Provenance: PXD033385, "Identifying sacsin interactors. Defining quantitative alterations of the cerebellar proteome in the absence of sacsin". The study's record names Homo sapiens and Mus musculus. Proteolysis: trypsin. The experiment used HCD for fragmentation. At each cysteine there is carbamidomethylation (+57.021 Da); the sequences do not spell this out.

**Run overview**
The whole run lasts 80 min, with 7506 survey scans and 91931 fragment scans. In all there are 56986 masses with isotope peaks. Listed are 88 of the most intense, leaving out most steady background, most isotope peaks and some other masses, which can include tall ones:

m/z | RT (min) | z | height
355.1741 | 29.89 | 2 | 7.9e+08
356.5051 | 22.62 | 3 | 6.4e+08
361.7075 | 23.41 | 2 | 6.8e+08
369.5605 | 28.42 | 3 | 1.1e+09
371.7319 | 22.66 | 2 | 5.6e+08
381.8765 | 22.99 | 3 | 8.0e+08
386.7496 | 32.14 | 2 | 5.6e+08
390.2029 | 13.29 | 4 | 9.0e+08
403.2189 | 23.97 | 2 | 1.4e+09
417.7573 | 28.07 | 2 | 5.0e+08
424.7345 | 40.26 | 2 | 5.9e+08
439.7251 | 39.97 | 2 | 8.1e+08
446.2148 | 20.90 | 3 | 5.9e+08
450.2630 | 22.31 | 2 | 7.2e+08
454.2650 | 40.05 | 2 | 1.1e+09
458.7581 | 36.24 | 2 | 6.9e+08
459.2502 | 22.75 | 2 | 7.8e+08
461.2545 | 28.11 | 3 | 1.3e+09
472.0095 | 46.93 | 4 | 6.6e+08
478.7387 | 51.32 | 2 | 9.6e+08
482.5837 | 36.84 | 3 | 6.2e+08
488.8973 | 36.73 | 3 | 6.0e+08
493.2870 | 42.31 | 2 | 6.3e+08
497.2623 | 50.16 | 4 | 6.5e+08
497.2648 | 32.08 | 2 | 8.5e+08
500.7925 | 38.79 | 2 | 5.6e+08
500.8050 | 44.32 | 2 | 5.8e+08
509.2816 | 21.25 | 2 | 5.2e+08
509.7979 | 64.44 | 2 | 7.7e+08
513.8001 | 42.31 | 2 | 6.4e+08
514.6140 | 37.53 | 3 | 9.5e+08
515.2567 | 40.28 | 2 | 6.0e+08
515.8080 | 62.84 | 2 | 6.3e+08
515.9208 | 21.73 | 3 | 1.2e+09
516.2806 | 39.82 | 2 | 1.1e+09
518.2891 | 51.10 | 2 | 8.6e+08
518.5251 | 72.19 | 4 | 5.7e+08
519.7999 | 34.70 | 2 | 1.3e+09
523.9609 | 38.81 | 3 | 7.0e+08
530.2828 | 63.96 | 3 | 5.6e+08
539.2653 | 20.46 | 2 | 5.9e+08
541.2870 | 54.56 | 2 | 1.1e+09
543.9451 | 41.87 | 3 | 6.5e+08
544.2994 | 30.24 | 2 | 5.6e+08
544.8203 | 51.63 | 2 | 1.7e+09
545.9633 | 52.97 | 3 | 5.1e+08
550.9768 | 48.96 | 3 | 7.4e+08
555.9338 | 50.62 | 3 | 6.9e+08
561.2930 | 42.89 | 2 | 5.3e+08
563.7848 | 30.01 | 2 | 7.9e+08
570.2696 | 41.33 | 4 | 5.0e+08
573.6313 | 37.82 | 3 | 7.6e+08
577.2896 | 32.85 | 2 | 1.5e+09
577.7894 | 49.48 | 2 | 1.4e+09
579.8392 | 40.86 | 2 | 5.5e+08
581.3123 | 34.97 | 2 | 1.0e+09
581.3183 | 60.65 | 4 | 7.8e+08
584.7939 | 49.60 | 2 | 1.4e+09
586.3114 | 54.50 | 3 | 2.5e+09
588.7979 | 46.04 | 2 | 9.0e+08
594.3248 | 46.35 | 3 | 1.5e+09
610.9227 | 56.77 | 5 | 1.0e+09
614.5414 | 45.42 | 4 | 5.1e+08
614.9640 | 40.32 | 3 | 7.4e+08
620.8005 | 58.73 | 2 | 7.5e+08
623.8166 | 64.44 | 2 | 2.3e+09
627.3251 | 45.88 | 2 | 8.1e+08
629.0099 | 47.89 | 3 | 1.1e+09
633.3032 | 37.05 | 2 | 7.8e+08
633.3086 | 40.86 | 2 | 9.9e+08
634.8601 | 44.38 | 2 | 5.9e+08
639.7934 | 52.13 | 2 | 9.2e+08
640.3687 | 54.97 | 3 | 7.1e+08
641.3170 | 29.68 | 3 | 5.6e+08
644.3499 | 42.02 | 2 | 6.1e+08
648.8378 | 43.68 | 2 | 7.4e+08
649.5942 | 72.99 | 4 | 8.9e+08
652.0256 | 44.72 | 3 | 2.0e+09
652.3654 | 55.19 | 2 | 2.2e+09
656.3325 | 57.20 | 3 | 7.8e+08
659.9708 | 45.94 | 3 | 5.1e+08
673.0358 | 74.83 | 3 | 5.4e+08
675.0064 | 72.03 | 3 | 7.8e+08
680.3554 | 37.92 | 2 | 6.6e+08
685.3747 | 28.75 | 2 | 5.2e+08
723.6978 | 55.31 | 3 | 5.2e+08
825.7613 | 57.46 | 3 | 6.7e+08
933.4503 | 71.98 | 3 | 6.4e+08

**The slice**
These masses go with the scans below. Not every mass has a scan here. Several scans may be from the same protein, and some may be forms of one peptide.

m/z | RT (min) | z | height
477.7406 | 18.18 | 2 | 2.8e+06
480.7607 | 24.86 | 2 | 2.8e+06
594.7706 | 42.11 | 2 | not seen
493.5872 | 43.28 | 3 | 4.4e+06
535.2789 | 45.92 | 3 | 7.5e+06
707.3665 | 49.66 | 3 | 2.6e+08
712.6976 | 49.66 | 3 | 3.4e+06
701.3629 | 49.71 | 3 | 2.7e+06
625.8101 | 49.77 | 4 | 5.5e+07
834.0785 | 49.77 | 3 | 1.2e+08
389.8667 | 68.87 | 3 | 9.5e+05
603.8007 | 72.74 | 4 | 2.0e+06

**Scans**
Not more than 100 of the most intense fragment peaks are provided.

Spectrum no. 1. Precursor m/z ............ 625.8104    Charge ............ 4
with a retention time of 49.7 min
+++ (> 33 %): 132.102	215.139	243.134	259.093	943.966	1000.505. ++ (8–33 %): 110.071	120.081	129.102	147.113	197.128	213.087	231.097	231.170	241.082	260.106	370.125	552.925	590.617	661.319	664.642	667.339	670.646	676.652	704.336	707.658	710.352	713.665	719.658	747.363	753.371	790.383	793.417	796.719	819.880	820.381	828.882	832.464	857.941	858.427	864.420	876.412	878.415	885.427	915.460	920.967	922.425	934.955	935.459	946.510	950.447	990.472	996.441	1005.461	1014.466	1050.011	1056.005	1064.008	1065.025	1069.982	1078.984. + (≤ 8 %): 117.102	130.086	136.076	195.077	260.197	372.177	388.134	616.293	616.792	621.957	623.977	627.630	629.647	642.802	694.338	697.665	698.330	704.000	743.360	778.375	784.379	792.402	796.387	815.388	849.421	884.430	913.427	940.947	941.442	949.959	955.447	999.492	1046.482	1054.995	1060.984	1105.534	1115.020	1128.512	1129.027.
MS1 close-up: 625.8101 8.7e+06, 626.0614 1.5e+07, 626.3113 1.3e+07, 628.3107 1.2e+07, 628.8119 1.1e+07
Putative peptide: IEEELGDEARFAGHNFRNPSVL [0.99]
Source protein: Gamma-enolase (Eno2, P17183)
Peak identities: 215.139 (a_2); 943.966 (y_17 2+); 243.134 (b_2); 1000.505 (y_18 2+); 132.102 (y_1); 259.093 (int. EE); 1065.025 (y_19 2+); 231.097 (int. EE-CO); 241.082 (int. EE-H2O); 946.510 (y_8); 110.071 (Imm-H); 753.371 (y_20 3+); 120.081 (Imm-F); 857.941 (y_15 2+); 935.459 (y_17-NH3 2+); 710.352 (y_19 3+); 790.383 (b_21 3+); 832.464 (y_7); 667.339 (y_18 3+); 915.460 (y_16 2+); 793.417 (y_14 2+); 796.719 (y_21 3+ isotope); 231.170 (y_2); 370.125 (int. EEE-H2O); 934.955 (y_17-H2O 2+); 388.134 (int. EEE); 629.647 (y_17 3+); 372.177 (b_3); 849.421 (y_15-NH3 2+); 796.387 (y_21 3+)

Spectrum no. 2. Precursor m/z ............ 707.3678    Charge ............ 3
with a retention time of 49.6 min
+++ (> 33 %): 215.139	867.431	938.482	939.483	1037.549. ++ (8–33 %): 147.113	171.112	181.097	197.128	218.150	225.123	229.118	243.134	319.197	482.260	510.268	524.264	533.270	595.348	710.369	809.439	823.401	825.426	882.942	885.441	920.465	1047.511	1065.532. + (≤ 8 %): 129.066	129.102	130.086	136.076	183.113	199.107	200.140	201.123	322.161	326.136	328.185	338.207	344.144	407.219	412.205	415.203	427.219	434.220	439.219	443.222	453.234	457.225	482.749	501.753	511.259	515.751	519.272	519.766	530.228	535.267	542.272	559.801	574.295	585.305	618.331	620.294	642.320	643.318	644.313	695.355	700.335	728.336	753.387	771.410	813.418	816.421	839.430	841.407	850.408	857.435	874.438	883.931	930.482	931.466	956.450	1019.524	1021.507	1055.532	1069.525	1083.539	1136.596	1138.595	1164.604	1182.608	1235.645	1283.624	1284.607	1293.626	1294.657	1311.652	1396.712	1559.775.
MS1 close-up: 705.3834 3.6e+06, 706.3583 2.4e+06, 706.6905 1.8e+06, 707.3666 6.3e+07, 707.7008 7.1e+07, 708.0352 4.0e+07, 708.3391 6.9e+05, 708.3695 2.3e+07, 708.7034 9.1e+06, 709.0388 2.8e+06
Putative peptide: EILDSRGNPTVEVDLYTAK [0.99]
Source protein: Gamma-enolase (Eno2, P17183)
Peak identities: 215.139 (a_2); 939.483 (y_17 2+); 938.482 (y_8); 867.431 (b_8-H2O); 1037.549 (y_9); 809.439 (y_7); 710.369 (y_6); 825.426 (y_15 2+); 882.942 (y_16 2+); 243.134 (b_2); 885.441 (b_8); 319.197 (y_3); 595.348 (y_5); 482.260 (y_4); 1065.532 (b_10-H2O); 229.118 (int. LD); 181.097 (int. PT-H2O); 147.113 (y_1); 171.112 (int. PT-CO); 218.150 (y_2); 533.270 (b_10-H2O 2+); 510.268 (y_9-H2O 2+); 920.465 (y_8-H2O); 225.123 (b_2-H2O); 1138.595 (y_10); 129.102 (y_1-H2O); 201.123 (y_2-NH3); 136.076 (Imm-Y); 199.107 (int. PT); 338.207 (b_3-H2O); 930.482 (y_17-H2O 2+); 1083.539 (b_10); 415.203 (int. SRGN); 618.331 (y_11 2+); 1235.645 (y_11); 344.144 (int. EVD); 457.225 (int. EVDL); 542.272 (b_10 2+); 1164.604 (b_11-H2O); 130.086 (y_1-NH3); 1182.608 (b_11); 816.421 (y_15-H2O 2+); 453.234 (b_4-H2O); 434.220 (b_8-H2O 2+); 443.222 (b_8 2+); 427.219 (int. PTVE); 1311.652 (b_12); 326.136 (int. EVD-H2O); 328.185 (int. VEV); 753.387 (b_7-H2O); 200.140 (y_2-H2O); 482.749 (b_9-H2O 2+)

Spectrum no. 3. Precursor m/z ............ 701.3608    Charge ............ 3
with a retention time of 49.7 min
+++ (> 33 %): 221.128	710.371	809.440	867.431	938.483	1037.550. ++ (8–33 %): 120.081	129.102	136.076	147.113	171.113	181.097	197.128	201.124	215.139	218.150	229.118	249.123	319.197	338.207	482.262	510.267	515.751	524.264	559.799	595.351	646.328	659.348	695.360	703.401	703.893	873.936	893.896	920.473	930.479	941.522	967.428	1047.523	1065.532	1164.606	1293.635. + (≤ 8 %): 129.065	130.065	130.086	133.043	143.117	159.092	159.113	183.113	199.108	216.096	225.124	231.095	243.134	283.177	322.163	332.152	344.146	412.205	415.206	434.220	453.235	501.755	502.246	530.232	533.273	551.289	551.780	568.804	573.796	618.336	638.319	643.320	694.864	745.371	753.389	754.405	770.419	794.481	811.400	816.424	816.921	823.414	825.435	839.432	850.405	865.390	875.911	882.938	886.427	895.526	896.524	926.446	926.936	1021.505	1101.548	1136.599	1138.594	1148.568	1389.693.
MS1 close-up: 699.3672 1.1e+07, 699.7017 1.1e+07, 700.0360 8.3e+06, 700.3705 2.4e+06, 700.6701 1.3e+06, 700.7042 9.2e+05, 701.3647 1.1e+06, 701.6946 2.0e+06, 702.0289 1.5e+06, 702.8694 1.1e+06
Putative peptide: unknown

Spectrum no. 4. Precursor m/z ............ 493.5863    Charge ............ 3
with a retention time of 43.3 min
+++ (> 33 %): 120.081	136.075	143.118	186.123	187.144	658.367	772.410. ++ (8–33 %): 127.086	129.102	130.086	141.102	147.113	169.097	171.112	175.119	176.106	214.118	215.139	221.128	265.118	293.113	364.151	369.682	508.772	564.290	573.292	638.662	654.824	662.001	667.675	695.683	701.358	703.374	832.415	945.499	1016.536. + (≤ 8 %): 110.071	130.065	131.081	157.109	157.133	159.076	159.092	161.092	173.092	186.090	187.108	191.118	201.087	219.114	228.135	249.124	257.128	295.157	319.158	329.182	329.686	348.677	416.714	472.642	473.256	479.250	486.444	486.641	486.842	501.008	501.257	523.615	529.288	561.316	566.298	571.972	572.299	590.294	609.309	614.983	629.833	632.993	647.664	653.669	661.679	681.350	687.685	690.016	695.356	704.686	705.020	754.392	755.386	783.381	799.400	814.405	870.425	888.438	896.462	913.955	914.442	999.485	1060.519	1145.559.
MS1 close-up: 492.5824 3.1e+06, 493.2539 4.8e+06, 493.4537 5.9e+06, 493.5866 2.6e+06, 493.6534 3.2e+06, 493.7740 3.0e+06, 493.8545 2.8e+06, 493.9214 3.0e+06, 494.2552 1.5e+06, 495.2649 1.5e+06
Putative peptide: GIYEALELRDGDK [0.99]
Source protein: Gamma-enolase (Eno2, P17183) (or a close relative)
Peak identities: 143.118 (a_2); 136.075 (Imm-Y); 1016.536 (y_9); 508.772 (y_9 2+); 832.415 (y_7); 654.824 (y_11 2+); 573.292 (y_10 2+); 171.112 (b_2); 147.113 (y_1); 945.499 (y_8); 129.102 (y_1-H2O); 703.374 (y_6); 364.151 (int. YEA); 564.290 (y_10-H2O 2+); 130.086 (y_1-NH3); 473.256 (y_8 2+); 319.158 (y_3); 609.309 (b_11 2+); 416.714 (y_7 2+); 814.405 (y_7-H2O); 590.294 (y_5)

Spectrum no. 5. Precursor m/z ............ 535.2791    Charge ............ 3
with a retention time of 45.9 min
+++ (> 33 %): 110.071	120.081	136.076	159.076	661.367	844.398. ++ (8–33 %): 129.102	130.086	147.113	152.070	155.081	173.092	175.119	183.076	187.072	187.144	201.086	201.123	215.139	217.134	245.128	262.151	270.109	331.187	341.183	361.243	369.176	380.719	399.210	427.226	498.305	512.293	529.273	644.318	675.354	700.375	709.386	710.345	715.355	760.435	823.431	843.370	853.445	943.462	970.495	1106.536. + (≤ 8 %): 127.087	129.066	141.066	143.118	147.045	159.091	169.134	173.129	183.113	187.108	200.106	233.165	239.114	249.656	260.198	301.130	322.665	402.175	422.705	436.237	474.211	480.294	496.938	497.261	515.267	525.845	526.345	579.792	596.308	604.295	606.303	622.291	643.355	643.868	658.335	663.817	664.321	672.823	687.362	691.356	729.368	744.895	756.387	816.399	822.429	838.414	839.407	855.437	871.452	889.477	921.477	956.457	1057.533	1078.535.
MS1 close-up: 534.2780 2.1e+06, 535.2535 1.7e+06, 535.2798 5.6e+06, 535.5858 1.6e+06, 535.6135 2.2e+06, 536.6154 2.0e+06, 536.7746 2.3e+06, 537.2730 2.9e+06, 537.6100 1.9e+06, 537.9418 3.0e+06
Putative peptide: DAMRLGAEVYHTLK [0.99]
Source protein: Gamma-enolase (Eno2, P17183)
Peak identities: 136.076 (Imm-Y); 844.398 (b_8); 159.076 (a_2); 661.367 (y_5); 110.071 (Imm-H); 129.102 (y_1-H2O); 709.386 (y_12 2+); 147.113 (y_1); 715.355 (b_7); 130.086 (y_1-NH3); 760.435 (y_6); 173.092 (int. AE-CO); 943.462 (b_9); 498.305 (y_4); 644.318 (b_6); 700.375 (y_12-H2O 2+); 361.243 (y_3); 187.144 (int. TL-CO); 187.072 (b_2); 183.076 (int. AE-H2O); 1106.536 (b_10); 201.086 (int. AE); 529.273 (prec-H2O 3+); 215.139 (int. TL); 331.187 (y_5 2+); 380.719 (y_6 2+); 496.938 (y_13 3+); 622.291 (b_11 2+); 816.399 (a_8); 744.895 (y_13 2+); 672.823 (b_12 2+); 301.130 (int. YH); 664.321 (b_12-H2O 2+ isotope); 687.362 (a_7); 889.477 (y_7); 480.294 (y_4-H2O); 729.368 (b_13 2+); 643.868 (y_11 2+); 239.114 (int. HT); 249.656 (y_4 2+); 643.355 (y_5-H2O); 663.817 (b_12-H2O 2+); 260.198 (y_2); 436.237 (y_7-H2O 2+); 129.066 (int. GA); 474.211 (b_4); 1078.535 (a_10); 402.175 (int. YHT); 322.665 (b_6 2+); 422.705 (b_8 2+); 871.452 (y_7-H2O)

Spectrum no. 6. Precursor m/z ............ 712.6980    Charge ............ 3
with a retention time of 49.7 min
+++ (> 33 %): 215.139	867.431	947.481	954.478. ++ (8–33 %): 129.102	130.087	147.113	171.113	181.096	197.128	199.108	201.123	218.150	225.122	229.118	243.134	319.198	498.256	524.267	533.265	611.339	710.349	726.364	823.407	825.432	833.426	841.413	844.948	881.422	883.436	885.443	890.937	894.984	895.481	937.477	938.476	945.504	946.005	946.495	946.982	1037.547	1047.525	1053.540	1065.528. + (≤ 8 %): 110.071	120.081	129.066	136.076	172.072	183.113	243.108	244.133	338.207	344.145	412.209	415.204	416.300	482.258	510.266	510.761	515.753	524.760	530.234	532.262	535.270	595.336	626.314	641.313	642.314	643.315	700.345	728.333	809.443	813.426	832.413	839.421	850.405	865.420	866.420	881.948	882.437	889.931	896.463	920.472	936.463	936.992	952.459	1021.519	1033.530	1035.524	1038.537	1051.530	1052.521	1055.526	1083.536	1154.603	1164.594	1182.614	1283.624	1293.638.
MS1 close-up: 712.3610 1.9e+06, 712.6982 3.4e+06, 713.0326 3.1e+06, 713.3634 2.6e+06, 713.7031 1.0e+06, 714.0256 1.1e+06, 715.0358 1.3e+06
Putative peptide: unknown

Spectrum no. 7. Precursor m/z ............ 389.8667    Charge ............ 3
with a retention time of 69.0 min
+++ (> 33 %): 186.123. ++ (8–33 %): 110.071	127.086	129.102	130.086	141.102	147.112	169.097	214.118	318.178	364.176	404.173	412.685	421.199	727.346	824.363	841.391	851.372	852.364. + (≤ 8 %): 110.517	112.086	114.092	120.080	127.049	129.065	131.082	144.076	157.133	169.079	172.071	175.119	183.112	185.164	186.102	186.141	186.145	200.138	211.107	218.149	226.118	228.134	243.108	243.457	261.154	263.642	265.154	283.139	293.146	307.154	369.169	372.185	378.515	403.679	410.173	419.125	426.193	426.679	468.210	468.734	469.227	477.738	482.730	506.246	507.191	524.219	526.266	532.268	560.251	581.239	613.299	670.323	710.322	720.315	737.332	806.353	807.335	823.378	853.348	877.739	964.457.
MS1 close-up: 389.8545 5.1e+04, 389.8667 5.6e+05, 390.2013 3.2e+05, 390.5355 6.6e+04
Putative peptide: NVINGGSHAGNK [0.99]
Source protein: Gamma-enolase (Eno2, P17183) (or a close relative)
Peak identities: 186.123 (a_2); 727.346 (y_8); 841.391 (y_9); 129.102 (y_1-H2O); 214.118 (b_2); 421.199 (y_9 2+); 364.176 (y_8 2+); 412.685 (y_9-NH3 2+); 147.112 (y_1); 110.071 (Imm-H); 130.086 (y_1-NH3); 318.178 (y_3); 824.363 (y_9-NH3); 172.071 (int. NG); 469.227 (y_10-NH3 2+); 228.134 (int. IN); 261.154 (y_2); 477.738 (y_10 2+); 526.266 (y_5); 670.323 (y_7); 307.154 (y_6 2+); 263.642 (y_5 2+); 372.185 (y_4-NH3); 131.082 (y_2 2+); 468.734 (y_10-H2O 2+); 823.378 (y_9-H2O); 710.322 (y_8-NH3); 200.138 (int. IN-CO); 129.065 (int. AG); 144.076 (int. NG-CO); 243.108 (int. AGN); 613.299 (y_6)

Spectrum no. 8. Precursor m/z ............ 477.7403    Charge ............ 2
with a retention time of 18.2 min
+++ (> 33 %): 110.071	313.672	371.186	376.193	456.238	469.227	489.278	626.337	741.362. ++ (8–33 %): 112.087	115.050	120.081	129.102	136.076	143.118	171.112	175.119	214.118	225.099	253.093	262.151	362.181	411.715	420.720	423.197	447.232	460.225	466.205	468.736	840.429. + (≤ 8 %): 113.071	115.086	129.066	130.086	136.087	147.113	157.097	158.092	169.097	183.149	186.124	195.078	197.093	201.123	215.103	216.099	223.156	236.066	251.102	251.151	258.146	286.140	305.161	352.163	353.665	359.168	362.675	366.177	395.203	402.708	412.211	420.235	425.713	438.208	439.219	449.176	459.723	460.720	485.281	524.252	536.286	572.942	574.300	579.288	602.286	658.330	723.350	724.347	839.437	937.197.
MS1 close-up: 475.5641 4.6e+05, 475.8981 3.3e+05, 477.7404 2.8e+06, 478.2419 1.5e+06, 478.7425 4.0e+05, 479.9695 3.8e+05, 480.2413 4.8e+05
Putative peptide: [Carbamyl]-AVDHINSR [0.85]
Source protein: Gamma-enolase (Eno2, P17183)
Peak identities: 741.362 (y_6); 313.672 (y_5 2+); 626.337 (y_5); 489.278 (y_4); 371.186 (y_6 2+); 376.193 (y_3); 110.071 (Imm-H); 469.227 (prec-NH3 2+); 420.720 (y_7 2+); 115.050 (b_1); 175.119 (y_1); 362.181 (y_6-H2O 2+); 253.093 (int. DH); 214.118 (b_2); 112.087 (Imm-R-NH3); 411.715 (y_7-H2O 2+); 466.205 (b_4); 840.429 (y_7); 225.099 (int. DH-CO); 468.736 (prec-H2O 2+); 262.151 (y_2); 186.124 (a_2); 438.208 (a_4); 352.163 (int. VDH); 362.675 (y_6-NH3 2+); 359.168 (y_3-NH3); 723.350 (y_6-H2O); 366.177 (int. DHI); 251.151 (int. HI); 412.211 (y_7-NH3 2+); 158.092 (y_1-NH3); 579.288 (b_5); 223.156 (int. HI-CO); 215.103 (int. VD); 305.161 (y_5-NH3 2+)

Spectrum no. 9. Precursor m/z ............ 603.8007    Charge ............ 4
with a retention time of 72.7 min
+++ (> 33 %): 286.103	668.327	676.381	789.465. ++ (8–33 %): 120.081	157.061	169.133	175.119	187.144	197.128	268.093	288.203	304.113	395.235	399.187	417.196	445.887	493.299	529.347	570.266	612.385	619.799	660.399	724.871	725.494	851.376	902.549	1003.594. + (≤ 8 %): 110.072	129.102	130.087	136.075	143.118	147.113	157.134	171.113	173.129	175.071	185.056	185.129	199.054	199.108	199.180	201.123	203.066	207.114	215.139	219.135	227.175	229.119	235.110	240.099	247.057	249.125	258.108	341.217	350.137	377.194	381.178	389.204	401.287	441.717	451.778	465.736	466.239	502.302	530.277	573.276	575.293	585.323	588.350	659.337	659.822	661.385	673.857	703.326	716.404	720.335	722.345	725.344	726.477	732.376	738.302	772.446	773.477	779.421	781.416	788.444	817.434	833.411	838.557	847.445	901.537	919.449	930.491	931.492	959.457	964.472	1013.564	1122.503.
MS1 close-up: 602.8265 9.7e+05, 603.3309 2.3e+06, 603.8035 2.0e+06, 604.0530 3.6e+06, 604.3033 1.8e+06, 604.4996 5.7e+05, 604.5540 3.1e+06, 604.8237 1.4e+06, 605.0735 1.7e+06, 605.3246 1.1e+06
Putative peptide: LAMQEFMILPVGAESFRDAMR [0.99]
Source protein: Gamma-enolase (Eno2, P17183)
Peak identities: 668.327 (y_12 2+); 175.119 (y_1); 570.266 (y_10 2+); 120.081 (Imm-F); 445.887 (y_12 3+); 619.799 (y_11 2+); 851.376 (b_7); 724.871 (y_13 2+); 720.335 (b_6); 377.194 (y_3); 781.416 (y_14 2+); 964.472 (b_8); 258.108 (int. GAE); 157.134 (a_2); 185.129 (b_2); 659.822 (y_12-NH3 2+); 1122.503 (y_10-NH3); 240.099 (int. GAE-H2O); 573.276 (b_5); 441.717 (y_7 2+)

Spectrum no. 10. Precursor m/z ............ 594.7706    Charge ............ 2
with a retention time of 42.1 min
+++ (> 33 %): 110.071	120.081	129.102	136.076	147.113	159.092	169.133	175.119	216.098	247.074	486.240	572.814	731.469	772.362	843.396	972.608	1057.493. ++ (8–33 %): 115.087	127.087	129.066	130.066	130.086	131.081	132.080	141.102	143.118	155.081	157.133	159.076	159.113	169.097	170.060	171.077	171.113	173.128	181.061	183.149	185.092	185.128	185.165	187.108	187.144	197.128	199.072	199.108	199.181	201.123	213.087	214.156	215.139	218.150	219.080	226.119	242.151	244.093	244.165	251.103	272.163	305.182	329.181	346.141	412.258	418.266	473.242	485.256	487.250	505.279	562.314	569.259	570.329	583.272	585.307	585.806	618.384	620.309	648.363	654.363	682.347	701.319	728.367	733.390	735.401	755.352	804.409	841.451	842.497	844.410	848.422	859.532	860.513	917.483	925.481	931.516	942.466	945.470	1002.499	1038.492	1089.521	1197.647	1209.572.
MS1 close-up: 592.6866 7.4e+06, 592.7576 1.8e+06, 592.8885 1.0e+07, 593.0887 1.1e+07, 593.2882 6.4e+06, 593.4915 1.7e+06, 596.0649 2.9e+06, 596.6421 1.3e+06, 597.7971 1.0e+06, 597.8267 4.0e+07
Putative peptide: MDVAASEFYR [0.99]
Source protein: Gamma-enolase (Eno2, P17183) (or a close relative)
Peak identities: 136.076 (Imm-Y); 843.396 (y_7); 772.362 (y_6); 247.074 (b_2); 175.119 (y_1); 120.081 (Imm-F); 1057.493 (y_9); 701.319 (y_5); 942.466 (y_8); 242.151 (int. VAA); 346.141 (b_3); 329.181 (int. VAAS); 219.080 (a_2); 485.256 (y_3)

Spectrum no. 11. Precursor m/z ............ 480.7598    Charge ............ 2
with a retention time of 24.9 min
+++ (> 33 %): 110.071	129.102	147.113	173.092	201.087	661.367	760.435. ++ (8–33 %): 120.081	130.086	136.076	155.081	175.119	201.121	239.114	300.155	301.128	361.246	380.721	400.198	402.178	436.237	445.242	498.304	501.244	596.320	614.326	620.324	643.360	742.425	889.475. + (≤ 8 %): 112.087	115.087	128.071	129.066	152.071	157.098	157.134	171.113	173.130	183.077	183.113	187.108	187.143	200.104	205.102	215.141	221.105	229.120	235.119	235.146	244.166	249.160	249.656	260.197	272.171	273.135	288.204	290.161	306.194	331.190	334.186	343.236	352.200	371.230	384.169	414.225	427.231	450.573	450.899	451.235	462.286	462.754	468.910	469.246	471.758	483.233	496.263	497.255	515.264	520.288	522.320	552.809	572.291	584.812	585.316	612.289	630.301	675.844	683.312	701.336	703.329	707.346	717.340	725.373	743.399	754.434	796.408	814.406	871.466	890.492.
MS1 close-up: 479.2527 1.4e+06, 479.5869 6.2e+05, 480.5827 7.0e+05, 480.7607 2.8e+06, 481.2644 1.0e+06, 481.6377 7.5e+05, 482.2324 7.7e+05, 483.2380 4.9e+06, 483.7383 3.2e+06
Compared with scan 5, the neutral mass is about 643.31 Da lighter. Shared peaks include scan 5's y_3, y_4, y_4 2+, y_5, y_5 2+, y_6, y_6 2+ and y_7. Shifted by that mass: scan 5's b_8 to 201.087 (b_2 here), b_9 to 300.155 (b_3 here).
Putative peptide: AEVYHTLK [0.99]
Source protein: Gamma-enolase (Eno2, P17183)
Peak identities: 173.092 (a_2); 201.087 (b_2); 760.435 (y_6); 661.367 (y_5); 110.071 (Imm-H); 147.113 (y_1); 129.102 (y_1-H2O); 498.304 (y_4); 436.237 (y_7-H2O 2+); 136.076 (Imm-Y); 361.246 (y_3); 130.086 (y_1-NH3); 380.721 (y_6 2+); 239.114 (int. HT); 889.475 (y_7); 501.244 (int. VYHT); 300.155 (b_3); 400.198 (int. VYH); 742.425 (y_6-H2O); 301.128 (int. YH); 402.178 (int. YHT); 201.121 (int. EV-CO); 445.242 (y_7 2+); 643.360 (y_5-H2O); 334.186 (int. HTL-H2O); 352.200 (int. HTL); 871.466 (y_7-H2O); 260.197 (y_2); 187.143 (int. TL-CO); 683.312 (b_6-H2O); 331.190 (y_5 2+); 384.169 (int. YHT-H2O); 221.105 (int. HT-H2O); 471.758 (prec-H2O 2+); 183.077 (b_2-H2O); 515.264 (int. YHTL); 249.656 (y_4 2+); 343.236 (y_3-H2O); 215.141 (int. TL); 229.120 (int. EV); 273.135 (int. YH-CO); 814.406 (b_7)

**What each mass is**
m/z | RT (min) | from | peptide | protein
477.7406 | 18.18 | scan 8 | [Carbamyl]-AVDHINSR | Eno2
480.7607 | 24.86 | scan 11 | AEVYHTLK | Eno2
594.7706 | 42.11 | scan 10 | MDVAASEFYR | Eno2 (or a close relative)
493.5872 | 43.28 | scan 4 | GIYEALELRDGDK | Eno2 (or a close relative)
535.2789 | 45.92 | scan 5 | DAMRLGAEVYHTLK | Eno2
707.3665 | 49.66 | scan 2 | EILDSRGNPTVEVDLYTAK | Eno2
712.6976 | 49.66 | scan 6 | unlabelled | -
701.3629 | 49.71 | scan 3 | unlabelled | -
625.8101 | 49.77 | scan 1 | IEEELGDEARFAGHNFRNPSVL | Eno2
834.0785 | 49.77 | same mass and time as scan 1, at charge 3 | IEEELGDEARFAGHNFRNPSVL | Eno2
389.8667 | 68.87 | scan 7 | NVINGGSHAGNK | Eno2 (or a close relative)
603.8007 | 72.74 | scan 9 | LAMQEFMILPVGAESFRDAMR | Eno2

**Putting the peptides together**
- Scans 1, 2, 4, 5, 7, 8, 9, 10 and 11: 9 peptides of Gamma-enolase (Eno2, P17183). These scans cover residues 10-28, 42-54, 65-72, 151-193, 244-253 and 413-434 of its 434 residues. 3 of the peptides could also come from a close relative.